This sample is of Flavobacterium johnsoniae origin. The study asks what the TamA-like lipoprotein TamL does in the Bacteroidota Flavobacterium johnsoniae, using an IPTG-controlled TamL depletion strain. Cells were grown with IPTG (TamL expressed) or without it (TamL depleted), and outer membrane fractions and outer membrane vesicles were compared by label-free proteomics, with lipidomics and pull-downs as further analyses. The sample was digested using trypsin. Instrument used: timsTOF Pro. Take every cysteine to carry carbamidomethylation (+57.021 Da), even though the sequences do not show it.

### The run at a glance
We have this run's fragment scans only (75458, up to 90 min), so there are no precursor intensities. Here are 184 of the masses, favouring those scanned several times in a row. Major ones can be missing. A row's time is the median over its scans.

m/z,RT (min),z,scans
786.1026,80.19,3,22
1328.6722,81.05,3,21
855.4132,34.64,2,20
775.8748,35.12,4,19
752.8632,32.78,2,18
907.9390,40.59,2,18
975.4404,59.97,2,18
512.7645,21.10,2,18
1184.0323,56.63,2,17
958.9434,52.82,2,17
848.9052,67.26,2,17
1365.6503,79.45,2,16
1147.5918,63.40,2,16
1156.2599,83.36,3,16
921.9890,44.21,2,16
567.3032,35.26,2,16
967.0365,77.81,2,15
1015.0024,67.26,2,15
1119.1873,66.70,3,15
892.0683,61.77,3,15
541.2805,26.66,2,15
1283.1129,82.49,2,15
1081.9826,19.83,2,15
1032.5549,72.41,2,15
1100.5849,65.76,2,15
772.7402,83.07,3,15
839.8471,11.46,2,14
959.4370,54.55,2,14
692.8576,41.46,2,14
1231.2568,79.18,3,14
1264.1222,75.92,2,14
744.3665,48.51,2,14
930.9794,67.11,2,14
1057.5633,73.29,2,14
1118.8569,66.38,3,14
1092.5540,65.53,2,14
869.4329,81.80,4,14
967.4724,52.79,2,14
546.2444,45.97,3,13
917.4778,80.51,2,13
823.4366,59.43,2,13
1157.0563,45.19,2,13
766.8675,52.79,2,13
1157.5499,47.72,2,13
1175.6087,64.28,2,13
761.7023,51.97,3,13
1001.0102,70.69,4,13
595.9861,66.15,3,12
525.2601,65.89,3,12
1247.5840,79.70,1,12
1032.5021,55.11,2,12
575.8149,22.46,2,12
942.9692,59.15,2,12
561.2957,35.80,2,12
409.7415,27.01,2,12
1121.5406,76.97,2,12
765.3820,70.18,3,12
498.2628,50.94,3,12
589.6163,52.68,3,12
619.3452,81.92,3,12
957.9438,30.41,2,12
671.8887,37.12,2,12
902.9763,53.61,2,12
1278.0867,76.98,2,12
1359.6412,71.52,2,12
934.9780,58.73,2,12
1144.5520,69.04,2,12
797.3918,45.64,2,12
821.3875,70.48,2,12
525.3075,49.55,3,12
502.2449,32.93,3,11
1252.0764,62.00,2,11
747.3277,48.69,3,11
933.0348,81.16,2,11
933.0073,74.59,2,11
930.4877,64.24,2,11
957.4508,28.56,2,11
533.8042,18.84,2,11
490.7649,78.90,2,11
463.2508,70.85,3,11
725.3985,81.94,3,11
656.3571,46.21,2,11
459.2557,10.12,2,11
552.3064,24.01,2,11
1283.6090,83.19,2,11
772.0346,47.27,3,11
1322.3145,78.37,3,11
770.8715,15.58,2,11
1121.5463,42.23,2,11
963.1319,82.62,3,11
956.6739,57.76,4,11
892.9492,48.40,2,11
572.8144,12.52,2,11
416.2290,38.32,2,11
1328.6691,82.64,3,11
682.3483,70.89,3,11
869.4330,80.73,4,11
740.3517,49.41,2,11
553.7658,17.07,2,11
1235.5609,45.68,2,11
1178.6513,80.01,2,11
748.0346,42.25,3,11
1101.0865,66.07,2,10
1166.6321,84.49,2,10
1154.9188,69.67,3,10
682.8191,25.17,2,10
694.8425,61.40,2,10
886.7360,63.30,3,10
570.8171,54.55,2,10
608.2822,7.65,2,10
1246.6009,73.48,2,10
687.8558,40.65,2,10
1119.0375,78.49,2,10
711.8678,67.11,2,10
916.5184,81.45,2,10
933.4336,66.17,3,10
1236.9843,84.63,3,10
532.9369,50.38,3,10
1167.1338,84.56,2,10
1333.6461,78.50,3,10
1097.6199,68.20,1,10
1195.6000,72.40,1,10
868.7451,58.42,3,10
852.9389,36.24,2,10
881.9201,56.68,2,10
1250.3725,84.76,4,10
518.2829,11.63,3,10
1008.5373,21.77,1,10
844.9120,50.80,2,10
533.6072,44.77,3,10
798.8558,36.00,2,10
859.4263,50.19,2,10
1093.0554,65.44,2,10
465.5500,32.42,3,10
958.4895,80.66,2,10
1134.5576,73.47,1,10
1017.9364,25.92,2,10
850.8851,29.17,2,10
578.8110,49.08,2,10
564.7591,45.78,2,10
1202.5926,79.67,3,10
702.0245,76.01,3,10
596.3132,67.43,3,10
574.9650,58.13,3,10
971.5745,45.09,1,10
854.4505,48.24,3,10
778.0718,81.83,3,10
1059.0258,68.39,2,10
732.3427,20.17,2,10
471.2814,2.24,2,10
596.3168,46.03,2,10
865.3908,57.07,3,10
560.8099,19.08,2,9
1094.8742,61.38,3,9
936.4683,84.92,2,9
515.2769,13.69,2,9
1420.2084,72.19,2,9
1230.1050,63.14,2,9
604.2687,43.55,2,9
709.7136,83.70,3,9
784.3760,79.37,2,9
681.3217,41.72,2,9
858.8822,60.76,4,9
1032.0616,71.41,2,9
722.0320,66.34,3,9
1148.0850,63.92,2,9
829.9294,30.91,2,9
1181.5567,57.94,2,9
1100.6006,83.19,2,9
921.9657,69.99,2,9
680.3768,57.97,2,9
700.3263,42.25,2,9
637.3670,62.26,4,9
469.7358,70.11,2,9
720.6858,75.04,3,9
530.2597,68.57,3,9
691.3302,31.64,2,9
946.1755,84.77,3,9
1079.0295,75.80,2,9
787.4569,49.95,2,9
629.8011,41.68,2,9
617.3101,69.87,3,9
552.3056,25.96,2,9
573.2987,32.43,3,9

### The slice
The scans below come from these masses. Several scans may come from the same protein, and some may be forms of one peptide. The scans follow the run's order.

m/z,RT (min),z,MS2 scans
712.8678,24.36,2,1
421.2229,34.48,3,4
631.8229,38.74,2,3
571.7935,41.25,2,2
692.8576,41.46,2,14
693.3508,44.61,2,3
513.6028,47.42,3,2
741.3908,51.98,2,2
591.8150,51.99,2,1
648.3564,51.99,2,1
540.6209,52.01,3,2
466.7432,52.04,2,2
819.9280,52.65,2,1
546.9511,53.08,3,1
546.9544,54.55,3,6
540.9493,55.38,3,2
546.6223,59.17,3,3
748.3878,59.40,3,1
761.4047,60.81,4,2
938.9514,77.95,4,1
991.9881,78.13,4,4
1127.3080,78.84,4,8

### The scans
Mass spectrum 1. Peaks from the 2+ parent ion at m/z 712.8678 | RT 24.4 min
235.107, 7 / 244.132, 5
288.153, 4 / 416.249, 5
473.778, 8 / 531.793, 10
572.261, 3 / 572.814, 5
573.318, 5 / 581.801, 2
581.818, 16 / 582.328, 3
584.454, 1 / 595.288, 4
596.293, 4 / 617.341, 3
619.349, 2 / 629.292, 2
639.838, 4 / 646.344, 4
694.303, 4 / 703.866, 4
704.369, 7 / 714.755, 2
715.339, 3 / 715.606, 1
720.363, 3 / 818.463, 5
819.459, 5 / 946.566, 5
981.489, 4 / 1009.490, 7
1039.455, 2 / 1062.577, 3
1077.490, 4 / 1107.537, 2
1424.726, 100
Peak annotations:
235.11,a2
416.25,y4
473.78,y9++
572.81,y11-H2O++
573.32,y11-H2O++ iso1
581.82,y11++
595.29,b11-H2O++
694.30,b6
703.87,prec-H2O++
818.46,y8
946.57,y9
981.49,a9
1009.49,b9
1424.73,prec
Peptide call: FDTN[Deamidated]KSTLTPTAK
Chance of being right: 0.80
Alternative assignments: something else (confidence 0.20)
From: OmpA/MotB domain protein (Fjoh_0258, A5FNC8), if the peptide is right

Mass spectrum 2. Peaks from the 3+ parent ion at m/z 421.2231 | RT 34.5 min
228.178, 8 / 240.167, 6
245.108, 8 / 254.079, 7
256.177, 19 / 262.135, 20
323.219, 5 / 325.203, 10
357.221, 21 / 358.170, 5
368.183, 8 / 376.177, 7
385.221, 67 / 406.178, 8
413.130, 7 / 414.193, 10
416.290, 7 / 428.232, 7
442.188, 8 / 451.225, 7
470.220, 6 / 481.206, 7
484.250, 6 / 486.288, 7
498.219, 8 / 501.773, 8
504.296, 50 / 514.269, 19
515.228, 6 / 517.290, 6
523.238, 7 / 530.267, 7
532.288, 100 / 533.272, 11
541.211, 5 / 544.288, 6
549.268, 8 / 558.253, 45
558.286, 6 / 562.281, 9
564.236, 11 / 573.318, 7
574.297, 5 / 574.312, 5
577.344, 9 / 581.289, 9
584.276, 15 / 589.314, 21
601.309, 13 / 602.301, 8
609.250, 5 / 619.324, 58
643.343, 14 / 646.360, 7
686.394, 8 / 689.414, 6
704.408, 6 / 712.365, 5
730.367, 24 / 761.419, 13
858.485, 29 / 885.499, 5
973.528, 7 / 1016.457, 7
Peak annotations:
228.18,a2
256.18,b2
262.14,y2
357.22,a3
358.17,y3-H2O
376.18,y3
385.22,b3
504.30,a4
514.27,b4-H2O
530.27,y5
532.29,b4
549.27,b10-H2O++
558.29,b10++
601.31,b5-H2O
602.30,b5-NH3
619.32,b5
643.34,y6
712.37,y7-H2O
730.37,y7
Peptide call: RVEFSIT[Dehydrated]ANDK
Chance of being right: 0.75
Alternative assignments: RVEFSITAND[Dehydrated]K (confidence 0.10); something else (confidence 0.15)
From: OmpA/MotB domain protein (Fjoh_0258, A5FNC8)

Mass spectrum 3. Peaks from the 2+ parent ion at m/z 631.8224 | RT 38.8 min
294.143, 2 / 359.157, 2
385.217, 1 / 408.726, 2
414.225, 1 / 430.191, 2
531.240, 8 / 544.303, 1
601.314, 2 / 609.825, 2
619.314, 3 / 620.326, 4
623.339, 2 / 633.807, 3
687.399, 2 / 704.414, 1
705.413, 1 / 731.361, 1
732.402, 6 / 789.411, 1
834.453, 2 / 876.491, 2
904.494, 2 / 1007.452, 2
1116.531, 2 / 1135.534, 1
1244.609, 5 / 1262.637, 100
Peak annotations:
359.16,y3
385.22,b3
430.19,y4
531.24,y5
601.31,b5-H2O
619.31,b5
731.36,y7
732.40,b6
876.49,a8
904.49,b8
1007.45,y9
1116.53,b10
1262.64,prec
Peptide call: RVEFSITAN[Ammonia-loss]DK
Chance of being right: 0.75
Alternative assignments: something else (confidence 0.25)
From: OmpA/MotB domain protein (Fjoh_0258, A5FNC8), if the peptide is right

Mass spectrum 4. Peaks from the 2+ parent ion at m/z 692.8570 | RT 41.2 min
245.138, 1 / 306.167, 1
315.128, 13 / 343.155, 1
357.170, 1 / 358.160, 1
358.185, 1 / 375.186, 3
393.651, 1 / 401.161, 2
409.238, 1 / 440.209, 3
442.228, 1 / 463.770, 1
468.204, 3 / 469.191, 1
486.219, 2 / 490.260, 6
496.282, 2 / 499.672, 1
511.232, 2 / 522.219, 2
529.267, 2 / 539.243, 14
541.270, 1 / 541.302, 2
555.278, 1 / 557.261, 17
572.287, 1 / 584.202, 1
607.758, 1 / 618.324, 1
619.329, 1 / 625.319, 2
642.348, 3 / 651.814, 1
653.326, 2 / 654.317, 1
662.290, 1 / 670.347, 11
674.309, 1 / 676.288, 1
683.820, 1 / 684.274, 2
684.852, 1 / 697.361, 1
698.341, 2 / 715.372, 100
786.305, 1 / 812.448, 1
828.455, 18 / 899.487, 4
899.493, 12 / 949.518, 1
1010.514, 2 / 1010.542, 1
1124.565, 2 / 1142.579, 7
Peak annotations:
315.13,internal DQA
358.16,b3
358.19,y7++
468.20,b4-H2O
469.19,b4-NH3
486.22,b4
490.26,y4
539.24,b5-H2O
557.26,b5
618.32,y6
619.33,y12-H2O++
642.35,a6
670.35,b6
697.36,y7-H2O
698.34,y7-NH3
715.37,y7
828.46,y8
899.49,y9
1010.51,y10-NH3
1124.57,y11-H2O
1142.58,y11
Peptide call: EIDQALPGASVER
Chance of being right: 0.99
From: OmpA/MotB domain protein (Fjoh_0258, A5FNC8)

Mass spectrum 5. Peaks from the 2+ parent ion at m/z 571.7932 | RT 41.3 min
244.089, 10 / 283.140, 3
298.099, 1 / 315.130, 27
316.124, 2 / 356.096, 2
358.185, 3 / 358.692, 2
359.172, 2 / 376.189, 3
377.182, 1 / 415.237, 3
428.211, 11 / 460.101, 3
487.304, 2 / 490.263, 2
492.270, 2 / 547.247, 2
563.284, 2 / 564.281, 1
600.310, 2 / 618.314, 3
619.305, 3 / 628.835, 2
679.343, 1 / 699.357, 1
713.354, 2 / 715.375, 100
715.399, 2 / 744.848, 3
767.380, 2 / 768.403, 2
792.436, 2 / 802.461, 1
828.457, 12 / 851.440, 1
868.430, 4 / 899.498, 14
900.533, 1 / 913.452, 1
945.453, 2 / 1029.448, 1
Against scan 4, the neutral mass is about 242.13 Da lighter. Recurring here: scan 4's y4, y6, y7, y7++, y8 and y9. Moved by the same mass: scan 4's b4 to 244.09 (b2 here), b5 to 315.13 (b3 here), b6 to 428.21 (b4 here).
Peak annotations:
244.09,b2
298.10,b3-NH3
315.13,b3
358.19,y7++
428.21,b4
490.26,y4
563.28,prec-NH3++
564.28,b6-H2O
600.31,y6-H2O
618.31,y6
715.38,y7
828.46,y8
899.50,y9
Peptide call: DQALPGASVER
Chance of being right: 0.99
From: OmpA/MotB domain protein (Fjoh_0258, A5FNC8)

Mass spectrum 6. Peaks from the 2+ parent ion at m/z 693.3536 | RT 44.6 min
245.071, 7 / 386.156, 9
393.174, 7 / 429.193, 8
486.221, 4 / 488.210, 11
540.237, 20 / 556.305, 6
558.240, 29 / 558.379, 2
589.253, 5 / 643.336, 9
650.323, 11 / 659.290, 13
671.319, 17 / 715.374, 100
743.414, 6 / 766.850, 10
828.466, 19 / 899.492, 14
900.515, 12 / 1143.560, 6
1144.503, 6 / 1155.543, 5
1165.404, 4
Relative to scan 4, this peptide measures about 0.99 Da heavier. The peaks in common include scan 4's y7, y8 and y9. Shifted by that mass: that scan's b5 to 558.24, y11 to 1143.56.
Peak annotations:
558.24,b5
671.32,b6
715.37,y7
828.47,y8
899.49,y9
1143.56,y11
Peptide call: EIDQ[Deamidated]ALPGASVER
Chance of being right: 0.80
Alternative assignments: something else (confidence 0.20)
From: OmpA/MotB domain protein (Fjoh_0258, A5FNC8), if the peptide is right

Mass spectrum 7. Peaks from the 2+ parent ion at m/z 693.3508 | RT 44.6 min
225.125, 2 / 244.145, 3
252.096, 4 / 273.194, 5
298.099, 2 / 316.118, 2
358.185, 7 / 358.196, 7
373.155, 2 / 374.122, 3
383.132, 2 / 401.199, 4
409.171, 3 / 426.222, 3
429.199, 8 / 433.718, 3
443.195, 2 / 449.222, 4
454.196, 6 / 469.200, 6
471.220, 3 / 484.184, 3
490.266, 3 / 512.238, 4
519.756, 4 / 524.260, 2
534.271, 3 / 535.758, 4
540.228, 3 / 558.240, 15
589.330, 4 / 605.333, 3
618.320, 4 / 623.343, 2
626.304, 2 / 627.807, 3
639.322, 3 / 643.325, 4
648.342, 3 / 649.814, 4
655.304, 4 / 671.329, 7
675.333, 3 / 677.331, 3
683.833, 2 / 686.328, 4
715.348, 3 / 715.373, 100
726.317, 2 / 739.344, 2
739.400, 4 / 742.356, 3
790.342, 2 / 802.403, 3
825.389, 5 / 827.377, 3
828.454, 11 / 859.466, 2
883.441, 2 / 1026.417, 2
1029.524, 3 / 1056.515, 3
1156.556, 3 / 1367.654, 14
Compared with scan 4, the neutral mass is about 0.99 Da heavier. The peaks in common include scan 4's y4, y6, y7, y7++ and y8. Shifted by that mass: that scan's b5 to 558.24, b6 to 671.33.
Peak annotations:
225.13,b2-H2O
358.19,y7++
429.20,internal IDQ[Deamidated]A
469.20,b4-H2O
490.27,y4
540.23,b5-H2O
558.24,b5
618.32,y6
643.33,a6
671.33,b6
715.37,y7
825.39,b8
828.45,y8
Peptide call: EIDQ[Deamidated]ALPGASVER
Chance of being right: 0.70
Alternative assignments: something else (confidence 0.30)
From: OmpA/MotB domain protein (Fjoh_0258, A5FNC8), if the peptide is right

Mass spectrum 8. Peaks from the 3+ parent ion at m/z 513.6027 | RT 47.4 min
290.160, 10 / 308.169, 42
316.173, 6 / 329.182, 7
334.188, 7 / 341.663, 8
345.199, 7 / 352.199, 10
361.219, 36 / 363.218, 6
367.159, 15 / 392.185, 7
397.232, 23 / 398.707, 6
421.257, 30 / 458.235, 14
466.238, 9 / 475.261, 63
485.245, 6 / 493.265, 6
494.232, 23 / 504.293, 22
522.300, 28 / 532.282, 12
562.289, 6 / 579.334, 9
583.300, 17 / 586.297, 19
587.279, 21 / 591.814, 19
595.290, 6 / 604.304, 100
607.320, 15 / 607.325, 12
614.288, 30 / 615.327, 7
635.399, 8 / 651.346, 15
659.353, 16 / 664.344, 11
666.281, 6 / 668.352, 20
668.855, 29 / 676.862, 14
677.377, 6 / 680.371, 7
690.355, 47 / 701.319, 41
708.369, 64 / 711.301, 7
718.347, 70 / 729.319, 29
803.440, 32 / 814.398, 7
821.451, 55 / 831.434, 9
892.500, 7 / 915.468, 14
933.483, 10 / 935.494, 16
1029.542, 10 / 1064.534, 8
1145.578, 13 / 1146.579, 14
Peak annotations:
308.17,internal GIH
329.18,internal TLN
334.19,internal HLT-H2O
352.20,internal HLT
361.22,y3
421.26,internal GIHL
458.24,y4-NH3
466.24,a5
475.26,y4
494.23,b5
583.30,y10-NH3++
586.30,y5-H2O
587.28,y5-NH3
591.81,y10++
604.30,y5
607.32,b6
668.35,y12-NH3++
668.86,y12-NH3++ iso1
676.86,y12++
680.37,a7
690.36,b7-H2O
701.32,y6-NH3
708.37,b7
718.35,y6
803.44,b8-H2O
814.40,y7-NH3
821.45,b8
831.43,y7
935.49,b9
1064.53,b10
Peptide call: GEGIHLTLNENSVR
Chance of being right: 0.99
From: OmpA/MotB domain protein (Fjoh_0258, A5FNC8)

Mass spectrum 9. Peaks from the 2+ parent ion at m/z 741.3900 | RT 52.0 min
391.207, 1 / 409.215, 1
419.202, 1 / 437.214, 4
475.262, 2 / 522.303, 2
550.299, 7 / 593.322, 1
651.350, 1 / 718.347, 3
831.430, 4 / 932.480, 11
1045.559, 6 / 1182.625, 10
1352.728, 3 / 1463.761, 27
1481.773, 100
Compared with scan 8, this peptide measures about 57.02 Da lighter. Recurring here: that scan's y4, y6 and y7. Shifted by that mass: scan 8's b5 to 437.21 (b4 here), b6 to 550.30 (b5 here), b7 to 651.35 (b6 here).
Peak annotations:
419.20,b4-H2O
437.21,b4
475.26,y4
522.30,a5
550.30,b5
651.35,b6
718.35,y6
831.43,y7
932.48,y8
1045.56,y9
1182.63,y10
1352.73,y12
1481.77,prec
Peptide call: EGIHLTLNENSVR
Chance of being right: 0.99
From: OmpA/MotB domain protein (Fjoh_0258, A5FNC8)

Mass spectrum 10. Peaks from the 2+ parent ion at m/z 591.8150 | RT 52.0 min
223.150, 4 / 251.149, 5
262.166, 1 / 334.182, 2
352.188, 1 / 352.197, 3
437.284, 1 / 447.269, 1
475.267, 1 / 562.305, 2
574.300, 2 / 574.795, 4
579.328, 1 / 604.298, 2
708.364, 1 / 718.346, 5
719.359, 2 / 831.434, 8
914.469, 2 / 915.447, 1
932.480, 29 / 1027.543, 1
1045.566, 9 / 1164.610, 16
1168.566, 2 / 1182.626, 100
Relative to scan 9, the neutral mass is about 299.15 Da lighter. The peaks in common include scan 9's y4, y6, y7, y8 and y9. Moved by the same mass: that scan's b5 to 251.15 (b2 here), b6 to 352.20 (b3 here).
Peak annotations:
251.15,b2
334.18,b3-H2O
352.20,b3
447.27,b4-H2O
475.27,y4
562.31,b5-NH3
579.33,b5
604.30,y5
708.36,b6
718.35,y6
831.43,y7
914.47,y8-H2O
915.45,y8-NH3
932.48,y8
1027.54,y9-H2O
1045.57,y9
1182.63,prec
Peptide call: HLTLNENSVR
Chance of being right: 0.99
From: OmpA/MotB domain protein (Fjoh_0258, A5FNC8)

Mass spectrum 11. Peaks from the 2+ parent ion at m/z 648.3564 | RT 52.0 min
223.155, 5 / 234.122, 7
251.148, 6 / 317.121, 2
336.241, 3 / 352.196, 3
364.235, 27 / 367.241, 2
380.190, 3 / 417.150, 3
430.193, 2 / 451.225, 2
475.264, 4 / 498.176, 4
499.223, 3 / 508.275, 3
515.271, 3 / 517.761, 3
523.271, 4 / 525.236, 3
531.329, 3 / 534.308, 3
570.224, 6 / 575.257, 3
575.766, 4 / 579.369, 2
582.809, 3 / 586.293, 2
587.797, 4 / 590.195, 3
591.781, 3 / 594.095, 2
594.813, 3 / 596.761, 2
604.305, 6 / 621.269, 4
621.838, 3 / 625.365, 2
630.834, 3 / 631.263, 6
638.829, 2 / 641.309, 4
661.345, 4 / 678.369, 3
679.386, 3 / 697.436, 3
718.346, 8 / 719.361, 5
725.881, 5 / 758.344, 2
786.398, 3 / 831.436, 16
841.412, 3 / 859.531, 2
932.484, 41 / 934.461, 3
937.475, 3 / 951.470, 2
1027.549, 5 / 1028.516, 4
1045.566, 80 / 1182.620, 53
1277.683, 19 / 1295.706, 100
Compared with scan 10, this peptide measures about 113.08 Da heavier. Recurring here: that scan's y4, y5, y6, y7, y8 and y9. Shifted by that mass: that scan's b2 to 364.24 (b3 here).
Peak annotations:
223.16,a2
251.15,b2
336.24,a3
352.20,internal HLT
364.24,b3
430.19,internal ENSV
475.26,y4
582.81,y10-H2O++
586.29,y5-H2O
604.31,y5
718.35,y6
831.44,y7
932.48,y8
1027.55,y9-H2O
1045.57,y9
1182.62,y10
1295.71,prec
Peptide call: IHLTLNENSVR
Chance of being right: 0.99
From: OmpA/MotB domain protein (Fjoh_0258, A5FNC8)

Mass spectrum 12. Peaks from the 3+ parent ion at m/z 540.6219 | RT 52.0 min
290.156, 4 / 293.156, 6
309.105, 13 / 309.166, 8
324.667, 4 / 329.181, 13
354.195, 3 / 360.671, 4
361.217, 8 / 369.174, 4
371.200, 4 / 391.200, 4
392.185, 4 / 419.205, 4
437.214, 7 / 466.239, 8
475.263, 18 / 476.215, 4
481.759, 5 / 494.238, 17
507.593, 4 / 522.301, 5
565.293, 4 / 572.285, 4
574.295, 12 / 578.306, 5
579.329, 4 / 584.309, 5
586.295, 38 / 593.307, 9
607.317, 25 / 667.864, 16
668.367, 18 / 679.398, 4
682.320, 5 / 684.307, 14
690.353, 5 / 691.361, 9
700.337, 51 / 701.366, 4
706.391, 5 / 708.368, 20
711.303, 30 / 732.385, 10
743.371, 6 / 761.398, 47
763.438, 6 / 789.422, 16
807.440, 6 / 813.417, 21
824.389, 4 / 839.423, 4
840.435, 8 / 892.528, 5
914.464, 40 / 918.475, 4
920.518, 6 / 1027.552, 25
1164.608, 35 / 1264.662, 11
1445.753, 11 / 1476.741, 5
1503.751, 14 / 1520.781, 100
Peak annotations:
329.18,internal TLN
361.22,y3
437.21,internal EGIH
475.26,y4
574.30,y10-NH3++
586.30,y5
593.31,b6
667.86,y12++
668.37,y12++ iso1
682.32,y6-H2O
700.34,y6
706.39,b7
732.39,y13++
789.42,b8-H2O
807.44,b8
813.42,y7
892.53,a9
914.46,y8
920.52,b9
1027.55,y9
1164.61,y10
1445.75,b14
1503.75,y14-NH3
1520.78,y14
Peptide call: VGEGIHLTLNE[Dehydrated]NSVR
Chance of being right: 0.90
From: OmpA/MotB domain protein (Fjoh_0258, A5FNC8)

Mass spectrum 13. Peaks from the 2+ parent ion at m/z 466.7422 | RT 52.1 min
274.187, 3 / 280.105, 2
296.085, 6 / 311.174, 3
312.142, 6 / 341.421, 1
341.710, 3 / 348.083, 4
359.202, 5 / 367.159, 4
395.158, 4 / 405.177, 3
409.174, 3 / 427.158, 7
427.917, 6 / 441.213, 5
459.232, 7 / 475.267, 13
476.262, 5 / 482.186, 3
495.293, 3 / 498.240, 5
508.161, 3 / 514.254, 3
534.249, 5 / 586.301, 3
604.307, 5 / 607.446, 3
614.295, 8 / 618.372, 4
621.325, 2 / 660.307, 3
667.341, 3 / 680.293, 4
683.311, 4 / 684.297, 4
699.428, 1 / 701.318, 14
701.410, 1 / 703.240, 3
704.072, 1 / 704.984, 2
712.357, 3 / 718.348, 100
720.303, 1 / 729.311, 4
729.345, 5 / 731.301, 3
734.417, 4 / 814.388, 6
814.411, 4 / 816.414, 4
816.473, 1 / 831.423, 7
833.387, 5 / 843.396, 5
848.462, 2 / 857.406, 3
Relative to scan 10, this peptide measures about 250.15 Da lighter. The peaks in common include that scan's y4, y5, y6 and y7.
Peak annotations:
274.19,y2
311.17,b3-H2O
475.27,y4
586.30,y5-H2O
604.31,y5
701.32,y6-NH3
718.35,y6
814.41,y7-NH3
831.42,y7
Peptide call: TLNENSVR
Chance of being right: 0.99
From: OmpA/MotB domain protein (Fjoh_0258, A5FNC8)

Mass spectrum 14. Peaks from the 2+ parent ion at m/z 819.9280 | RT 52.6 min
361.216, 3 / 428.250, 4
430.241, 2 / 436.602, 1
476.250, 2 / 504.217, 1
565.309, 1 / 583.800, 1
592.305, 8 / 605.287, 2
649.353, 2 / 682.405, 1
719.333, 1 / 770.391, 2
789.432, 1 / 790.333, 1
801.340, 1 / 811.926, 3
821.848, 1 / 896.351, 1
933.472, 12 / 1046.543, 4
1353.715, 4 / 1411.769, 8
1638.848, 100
Compared with scan 12, this peptide measures about 19.00 Da heavier. Recurring here: that scan's y3. Moved by the same mass: that scan's y5 to 605.29, y6 to 719.33, y8 to 933.47, y9 to 1046.54.
Peak annotations:
361.22,y3
476.25,y4
583.80,y10-NH3++
592.31,y10++
605.29,y5
719.33,y6
770.39,y14++
789.43,b8-H2O
933.47,y8
1046.54,y9
1353.72,y12
1638.85,prec
Peptide call: VGEGIHLTLNEN[Deamidated]SVR
Chance of being right: 0.98
From: OmpA/MotB domain protein (Fjoh_0258, A5FNC8)

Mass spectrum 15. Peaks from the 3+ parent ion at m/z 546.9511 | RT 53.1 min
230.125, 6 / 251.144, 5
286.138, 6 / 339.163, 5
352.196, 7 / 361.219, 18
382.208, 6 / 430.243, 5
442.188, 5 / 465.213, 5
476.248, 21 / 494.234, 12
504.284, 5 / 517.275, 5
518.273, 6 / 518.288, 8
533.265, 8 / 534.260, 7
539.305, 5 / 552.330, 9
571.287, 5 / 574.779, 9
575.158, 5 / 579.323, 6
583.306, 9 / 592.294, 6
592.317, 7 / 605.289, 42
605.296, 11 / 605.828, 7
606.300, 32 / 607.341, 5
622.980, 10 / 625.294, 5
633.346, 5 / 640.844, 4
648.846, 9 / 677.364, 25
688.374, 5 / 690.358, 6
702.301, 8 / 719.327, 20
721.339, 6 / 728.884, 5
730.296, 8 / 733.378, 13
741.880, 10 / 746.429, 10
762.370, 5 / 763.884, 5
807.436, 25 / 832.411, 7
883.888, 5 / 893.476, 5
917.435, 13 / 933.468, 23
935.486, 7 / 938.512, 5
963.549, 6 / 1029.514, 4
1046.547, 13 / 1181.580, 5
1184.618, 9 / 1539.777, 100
The same neutral mass as scan 14, in a different charge state and at about the same time. The peaks in common include scan 14's y3, y4, y5, y6, y8, y9 and y10++.
Peak annotations:
286.14,b3
352.20,internal HLT
361.22,y3
476.25,y4
583.31,y10-H2O++
592.32,y10++
605.29,y5
648.85,y11++
677.36,y12++
688.37,b7-H2O
702.30,y6-NH3
719.33,y6
733.38,y13-NH3++
741.88,y13++
807.44,b8
832.41,y7
933.47,y8
1029.51,y9-NH3
1046.55,y9
1539.78,y14
Peptide call: VGEGIHLTLNEN[Deamidated]SVR
Chance of being right: 0.99
From: OmpA/MotB domain protein (Fjoh_0258, A5FNC8)

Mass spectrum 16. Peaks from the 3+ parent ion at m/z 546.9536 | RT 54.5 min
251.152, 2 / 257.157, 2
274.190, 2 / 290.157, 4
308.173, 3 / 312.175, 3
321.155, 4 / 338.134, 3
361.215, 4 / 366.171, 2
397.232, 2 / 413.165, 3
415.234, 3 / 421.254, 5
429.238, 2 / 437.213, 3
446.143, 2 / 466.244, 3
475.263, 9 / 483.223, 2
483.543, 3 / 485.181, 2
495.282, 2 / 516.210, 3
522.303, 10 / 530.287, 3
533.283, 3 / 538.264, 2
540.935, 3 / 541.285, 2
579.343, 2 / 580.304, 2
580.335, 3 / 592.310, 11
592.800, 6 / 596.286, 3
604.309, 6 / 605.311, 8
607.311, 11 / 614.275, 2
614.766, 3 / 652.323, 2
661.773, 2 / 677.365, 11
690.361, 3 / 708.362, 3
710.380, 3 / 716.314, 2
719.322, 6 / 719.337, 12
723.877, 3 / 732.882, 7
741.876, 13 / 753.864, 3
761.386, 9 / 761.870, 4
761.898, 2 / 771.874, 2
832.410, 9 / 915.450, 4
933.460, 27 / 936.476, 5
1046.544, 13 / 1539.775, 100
The same neutral mass as scan 14, at another charge, but 2 min later. A modification may sit on another residue here, which would move the fragments between the two sites. Shared peaks include scan 14's y3, y6, y8, y9 and y10++.
Peak annotations:
251.15,internal IH
257.16,y2-NH3
274.19,y2
308.17,internal GIH
361.22,y3
421.25,internal GIHL
437.21,internal EGIH
475.26,y4
541.29,prec-NH3+++
592.31,y10++
604.31,y5
677.37,y12++
719.34,y6
723.88,b14-H2O++
732.88,b14++
741.88,y13++
761.39,y14-H2O++
761.87,y14-NH3++
832.41,y7
915.45,y8-H2O
933.46,y8
1046.54,y9
1539.78,y14
Peptide call: VGEGIHLTLN[Deamidated]ENSVR
Chance of being right: 0.99
From: OmpA/MotB domain protein (Fjoh_0258, A5FNC8)

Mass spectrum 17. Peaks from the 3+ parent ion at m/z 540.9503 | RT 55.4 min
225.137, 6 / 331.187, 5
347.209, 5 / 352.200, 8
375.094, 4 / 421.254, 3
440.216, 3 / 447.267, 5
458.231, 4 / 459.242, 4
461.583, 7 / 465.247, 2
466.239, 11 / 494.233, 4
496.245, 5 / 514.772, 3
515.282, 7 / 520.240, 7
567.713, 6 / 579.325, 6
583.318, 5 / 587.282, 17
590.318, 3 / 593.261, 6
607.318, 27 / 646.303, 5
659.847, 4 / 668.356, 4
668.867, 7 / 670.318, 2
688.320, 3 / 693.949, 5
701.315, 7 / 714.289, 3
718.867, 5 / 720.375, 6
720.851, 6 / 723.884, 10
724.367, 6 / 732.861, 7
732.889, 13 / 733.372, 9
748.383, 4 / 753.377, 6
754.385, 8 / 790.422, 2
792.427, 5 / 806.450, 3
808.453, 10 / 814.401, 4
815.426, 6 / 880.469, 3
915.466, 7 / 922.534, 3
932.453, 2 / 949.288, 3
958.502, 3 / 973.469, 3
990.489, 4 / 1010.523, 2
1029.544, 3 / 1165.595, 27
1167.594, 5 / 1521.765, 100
Against scan 12, the neutral mass is about 0.99 Da heavier. Moved by the same mass: scan 12's y5 to 587.28, y6 to 701.32, y7 to 814.40, y8 to 915.47, y10 to 1165.60.
Peak annotations:
352.20,internal HLT
421.25,internal GIHL
458.23,y4
514.77,y9++
587.28,y5
659.85,y12-NH3++
668.36,y12++
701.32,y6
723.88,y13-H2O++
724.37,y13-NH3++
732.89,y13++
814.40,y7
915.47,y8
1010.52,y9-H2O
1165.60,y10
1521.77,y14
Peptide call: VGEGIHLTLNEN[Ammonia-loss]SVR
Chance of being right: 0.70
Alternative assignments: something else (confidence 0.30)
From: OmpA/MotB domain protein (Fjoh_0258, A5FNC8), if the peptide is right

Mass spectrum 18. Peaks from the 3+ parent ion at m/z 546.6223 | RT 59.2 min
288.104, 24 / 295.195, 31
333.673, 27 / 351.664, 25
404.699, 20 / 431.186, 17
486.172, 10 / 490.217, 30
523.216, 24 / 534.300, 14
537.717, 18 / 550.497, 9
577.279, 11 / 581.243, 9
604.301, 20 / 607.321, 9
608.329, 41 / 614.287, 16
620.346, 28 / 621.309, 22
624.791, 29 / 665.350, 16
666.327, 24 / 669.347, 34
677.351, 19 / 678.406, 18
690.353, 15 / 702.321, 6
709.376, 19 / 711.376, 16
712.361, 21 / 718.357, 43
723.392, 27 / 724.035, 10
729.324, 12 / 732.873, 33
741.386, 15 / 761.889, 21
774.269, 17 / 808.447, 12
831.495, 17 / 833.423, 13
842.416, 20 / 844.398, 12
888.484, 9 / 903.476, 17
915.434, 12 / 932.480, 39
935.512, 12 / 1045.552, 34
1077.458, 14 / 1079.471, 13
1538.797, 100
Against scan 15, the neutral mass is about 0.99 Da lighter. Shifted by that mass, divided by the ion's charge: that scan's y5 to 604.30, y6 to 718.36, y8 to 932.48, y9 to 1045.55, y13++ to 741.39.
Peak annotations:
604.30,y5
718.36,y6
732.87,y13-NH3++
741.39,y13++
932.48,y8
1045.55,y9
1538.80,y14
Peptide call: VGEGIHLTLNENSVR
Chance of being right: 0.90
From: OmpA/MotB domain protein (Fjoh_0258, A5FNC8)

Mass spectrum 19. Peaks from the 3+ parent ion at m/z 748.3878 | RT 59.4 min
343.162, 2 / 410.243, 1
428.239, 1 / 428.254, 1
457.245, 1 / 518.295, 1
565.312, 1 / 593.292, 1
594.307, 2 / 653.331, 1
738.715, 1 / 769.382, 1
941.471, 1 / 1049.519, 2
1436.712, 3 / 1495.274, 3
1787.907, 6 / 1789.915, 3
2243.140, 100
Peak annotations:
343.16,b4
769.38,y13++
941.47,b17++
1436.71,y12
1787.91,y15
2243.14,prec
Peptide call: VGEGIHLTLNENSVRFDTNK
Chance of being right: 0.90
From: OmpA/MotB domain protein (Fjoh_0258, A5FNC8)

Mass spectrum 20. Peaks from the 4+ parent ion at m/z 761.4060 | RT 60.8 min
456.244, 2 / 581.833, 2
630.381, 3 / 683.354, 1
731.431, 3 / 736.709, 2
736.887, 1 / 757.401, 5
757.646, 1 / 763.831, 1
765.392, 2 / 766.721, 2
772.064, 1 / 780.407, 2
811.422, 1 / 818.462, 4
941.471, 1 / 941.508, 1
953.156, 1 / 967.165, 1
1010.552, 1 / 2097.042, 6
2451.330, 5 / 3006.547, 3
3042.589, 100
Peak annotations:
456.24,b5
630.38,y6
731.43,y7
818.46,y8
941.47,b17++
2097.04,b19
3042.59,prec
Peptide call: VGEGIHLTLNENSVRFDTNKSTLTPTAK
Chance of being right: 0.60
Alternative assignments: something else (confidence 0.40)
From: OmpA/MotB domain protein (Fjoh_0258, A5FNC8), if the peptide is right

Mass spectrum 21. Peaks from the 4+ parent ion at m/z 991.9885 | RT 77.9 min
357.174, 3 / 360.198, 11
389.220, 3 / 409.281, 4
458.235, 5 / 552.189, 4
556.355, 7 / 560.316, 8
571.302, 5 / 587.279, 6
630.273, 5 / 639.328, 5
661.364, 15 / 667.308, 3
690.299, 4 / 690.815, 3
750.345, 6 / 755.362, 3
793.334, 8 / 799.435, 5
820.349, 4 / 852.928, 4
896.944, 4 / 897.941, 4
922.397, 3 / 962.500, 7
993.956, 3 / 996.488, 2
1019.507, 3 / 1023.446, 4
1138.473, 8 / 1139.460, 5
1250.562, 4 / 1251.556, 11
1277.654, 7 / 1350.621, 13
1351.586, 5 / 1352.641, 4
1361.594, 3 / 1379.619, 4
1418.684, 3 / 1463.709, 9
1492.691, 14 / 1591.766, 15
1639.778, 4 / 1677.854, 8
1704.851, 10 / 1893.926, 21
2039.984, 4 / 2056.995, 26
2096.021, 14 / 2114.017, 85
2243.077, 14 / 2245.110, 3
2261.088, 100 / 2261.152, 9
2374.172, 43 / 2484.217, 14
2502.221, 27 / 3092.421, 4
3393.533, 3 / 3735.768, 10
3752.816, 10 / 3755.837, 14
Peak annotations:
357.17,internal DIQ
360.20,y3
389.22,internal QIF
409.28,b4
556.36,b5
560.32,y5
587.28,internal PVFNE
639.33,y11++
661.36,y6
750.35,internal PVFNEY
799.44,b7
896.94,y16++
962.50,b8
1277.65,y11
1350.62,b12
1463.71,b13
1591.77,b14
1677.85,y15
1704.85,b15
1893.93,y17
2039.98,y18-NH3
2057.00,y18
2096.02,y19-H2O
2114.02,y19
2243.08,y20-H2O
2261.09,y20
2374.17,y21
2484.22,y22-H2O
2502.22,y22
3735.77,y33-NH3
Peptide call: LVPVFNEYGDTDIQIFGYTDNTGKPEYNLTLSGQR
Chance of being right: 0.99
From: OmpA/MotB domain protein (Fjoh_0258, A5FNC8)

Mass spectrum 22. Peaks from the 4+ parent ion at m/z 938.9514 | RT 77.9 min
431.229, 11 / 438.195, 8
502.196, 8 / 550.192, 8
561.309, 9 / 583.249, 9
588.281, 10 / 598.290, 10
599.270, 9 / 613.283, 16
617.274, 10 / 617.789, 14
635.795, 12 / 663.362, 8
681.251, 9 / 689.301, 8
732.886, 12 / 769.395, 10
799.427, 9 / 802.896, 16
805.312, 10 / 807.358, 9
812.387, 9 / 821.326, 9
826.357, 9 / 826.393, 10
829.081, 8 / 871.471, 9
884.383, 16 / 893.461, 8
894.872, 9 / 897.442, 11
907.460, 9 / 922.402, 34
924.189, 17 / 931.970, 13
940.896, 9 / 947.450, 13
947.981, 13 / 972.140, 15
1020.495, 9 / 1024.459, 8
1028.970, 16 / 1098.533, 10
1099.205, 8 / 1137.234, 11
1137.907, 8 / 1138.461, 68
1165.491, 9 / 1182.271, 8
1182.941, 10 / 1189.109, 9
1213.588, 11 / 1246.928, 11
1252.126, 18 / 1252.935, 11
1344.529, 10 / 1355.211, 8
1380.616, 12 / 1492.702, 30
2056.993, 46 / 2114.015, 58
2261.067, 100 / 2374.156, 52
Relative to scan 21, this peptide measures about 212.15 Da lighter. Recurring here: that scan's y18, y19, y20 and y21. Moved by the same mass: scan 21's b12 to 1138.46 (b10 here), b15 to 1492.70 (b13 here).
Peak annotations:
598.29,y16+++
807.36,b7
871.47,y8-NH3
922.40,b8
947.45,y17++
1020.50,y18-NH3++
1099.21,y29+++
1138.46,b10
1492.70,b13
2056.99,y18
2114.02,y19
2261.07,y20
2374.16,y21
Peptide call: PVFNEYGDTDIQIFGYTDNTGKPEYNLTLSGQR
Chance of being right: 0.80
Alternative assignments: something else (confidence 0.20)
From: OmpA/MotB domain protein (Fjoh_0258, A5FNC8), if the peptide is right

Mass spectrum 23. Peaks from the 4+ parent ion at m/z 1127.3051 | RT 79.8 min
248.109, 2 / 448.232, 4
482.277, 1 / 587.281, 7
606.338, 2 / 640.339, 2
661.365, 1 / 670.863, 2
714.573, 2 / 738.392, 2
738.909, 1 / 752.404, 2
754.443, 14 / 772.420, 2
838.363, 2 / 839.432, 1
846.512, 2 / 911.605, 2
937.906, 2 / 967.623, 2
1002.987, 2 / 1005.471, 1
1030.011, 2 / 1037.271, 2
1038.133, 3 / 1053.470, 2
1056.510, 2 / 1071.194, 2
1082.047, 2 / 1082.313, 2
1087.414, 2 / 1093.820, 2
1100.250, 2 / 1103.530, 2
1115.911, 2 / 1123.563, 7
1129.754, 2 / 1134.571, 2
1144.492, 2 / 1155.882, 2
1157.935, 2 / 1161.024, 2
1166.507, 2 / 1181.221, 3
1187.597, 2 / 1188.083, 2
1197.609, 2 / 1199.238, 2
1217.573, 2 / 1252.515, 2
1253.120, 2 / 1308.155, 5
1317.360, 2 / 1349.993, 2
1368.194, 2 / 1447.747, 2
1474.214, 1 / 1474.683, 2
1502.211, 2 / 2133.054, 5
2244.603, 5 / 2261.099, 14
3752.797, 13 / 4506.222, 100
Relative to scan 21, the neutral mass is about 541.27 Da heavier. Shared peaks include scan 21's y6 and y20. Moved by the same mass: scan 21's b14 to 2133.05 (b19 here).
Peak annotations:
587.28,internal PVFNE
606.34,b11++
661.37,y6
670.86,b12++
752.40,b13++
754.44,b7
839.43,y15++
1002.99,b18++
1123.56,b20++
1187.60,y21++
1188.08,b21-H2O++
1308.16,y23++
1502.21,y27++
2133.05,b19
2261.10,y20
3752.80,y33
4506.22,prec
Peptide call: ANLDKLVPVFNEYGDTDIQIFGYTDNTGKPEYNLTLSGQR
Chance of being right: 0.90
From: OmpA/MotB domain protein (Fjoh_0258, A5FNC8)

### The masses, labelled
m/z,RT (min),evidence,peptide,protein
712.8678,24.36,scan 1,FDTN[Deamidated]KSTLTPTAK (uncertain),"OmpA/MotB domain protein (A5FNC8), if the peptide is right"
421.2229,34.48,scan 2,RVEFSIT[Dehydrated]ANDK (site uncertain),OmpA/MotB domain protein (A5FNC8)
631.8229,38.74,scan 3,RVEFSITAN[Ammonia-loss]DK (uncertain),"OmpA/MotB domain protein (A5FNC8), if the peptide is right"
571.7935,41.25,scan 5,DQALPGASVER,OmpA/MotB domain protein (A5FNC8)
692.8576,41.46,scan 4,EIDQALPGASVER,OmpA/MotB domain protein (A5FNC8)
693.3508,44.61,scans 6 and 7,EIDQ[Deamidated]ALPGASVER (uncertain),"OmpA/MotB domain protein (A5FNC8), if the peptide is right"
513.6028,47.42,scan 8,GEGIHLTLNENSVR,OmpA/MotB domain protein (A5FNC8)
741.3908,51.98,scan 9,EGIHLTLNENSVR,OmpA/MotB domain protein (A5FNC8)
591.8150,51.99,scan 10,HLTLNENSVR,OmpA/MotB domain protein (A5FNC8)
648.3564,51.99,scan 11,IHLTLNENSVR,OmpA/MotB domain protein (A5FNC8)
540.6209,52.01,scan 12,VGEGIHLTLNE[Dehydrated]NSVR,OmpA/MotB domain protein (A5FNC8)
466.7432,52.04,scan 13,TLNENSVR,OmpA/MotB domain protein (A5FNC8)
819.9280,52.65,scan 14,VGEGIHLTLNEN[Deamidated]SVR,OmpA/MotB domain protein (A5FNC8)
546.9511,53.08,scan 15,VGEGIHLTLNEN[Deamidated]SVR,OmpA/MotB domain protein (A5FNC8)
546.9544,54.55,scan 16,VGEGIHLTLN[Deamidated]ENSVR,OmpA/MotB domain protein (A5FNC8)
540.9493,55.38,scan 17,VGEGIHLTLNEN[Ammonia-loss]SVR (uncertain),"OmpA/MotB domain protein (A5FNC8), if the peptide is right"
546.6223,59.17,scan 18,VGEGIHLTLNENSVR,OmpA/MotB domain protein (A5FNC8)
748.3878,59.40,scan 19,VGEGIHLTLNENSVRFDTNK,OmpA/MotB domain protein (A5FNC8)
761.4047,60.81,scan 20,VGEGIHLTLNENSVRFDTNKSTLTPTAK (uncertain),"OmpA/MotB domain protein (A5FNC8), if the peptide is right"
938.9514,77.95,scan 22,PVFNEYGDTDIQIFGYTDNTGKPEYNLTLSGQR (uncertain),"OmpA/MotB domain protein (A5FNC8), if the peptide is right"
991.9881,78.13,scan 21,LVPVFNEYGDTDIQIFGYTDNTGKPEYNLTLSGQR,OmpA/MotB domain protein (A5FNC8)
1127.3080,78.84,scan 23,ANLDKLVPVFNEYGDTDIQIFGYTDNTGKPEYNLTLSGQR,OmpA/MotB domain protein (A5FNC8)

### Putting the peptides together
- Scans 2, 4, 5, 8, 9, 10, 11, 12, 13, 14, 15, 16, 18, 19, 21 and 23: 12 peptides of OmpA/MotB domain protein (Fjoh_0258, A5FNC8). These scans cover residues 87-119, 128-167 and 210-220 of its 231 residues. Scans 1, 3, 6, 7, 17, 20 and 22 may belong here too.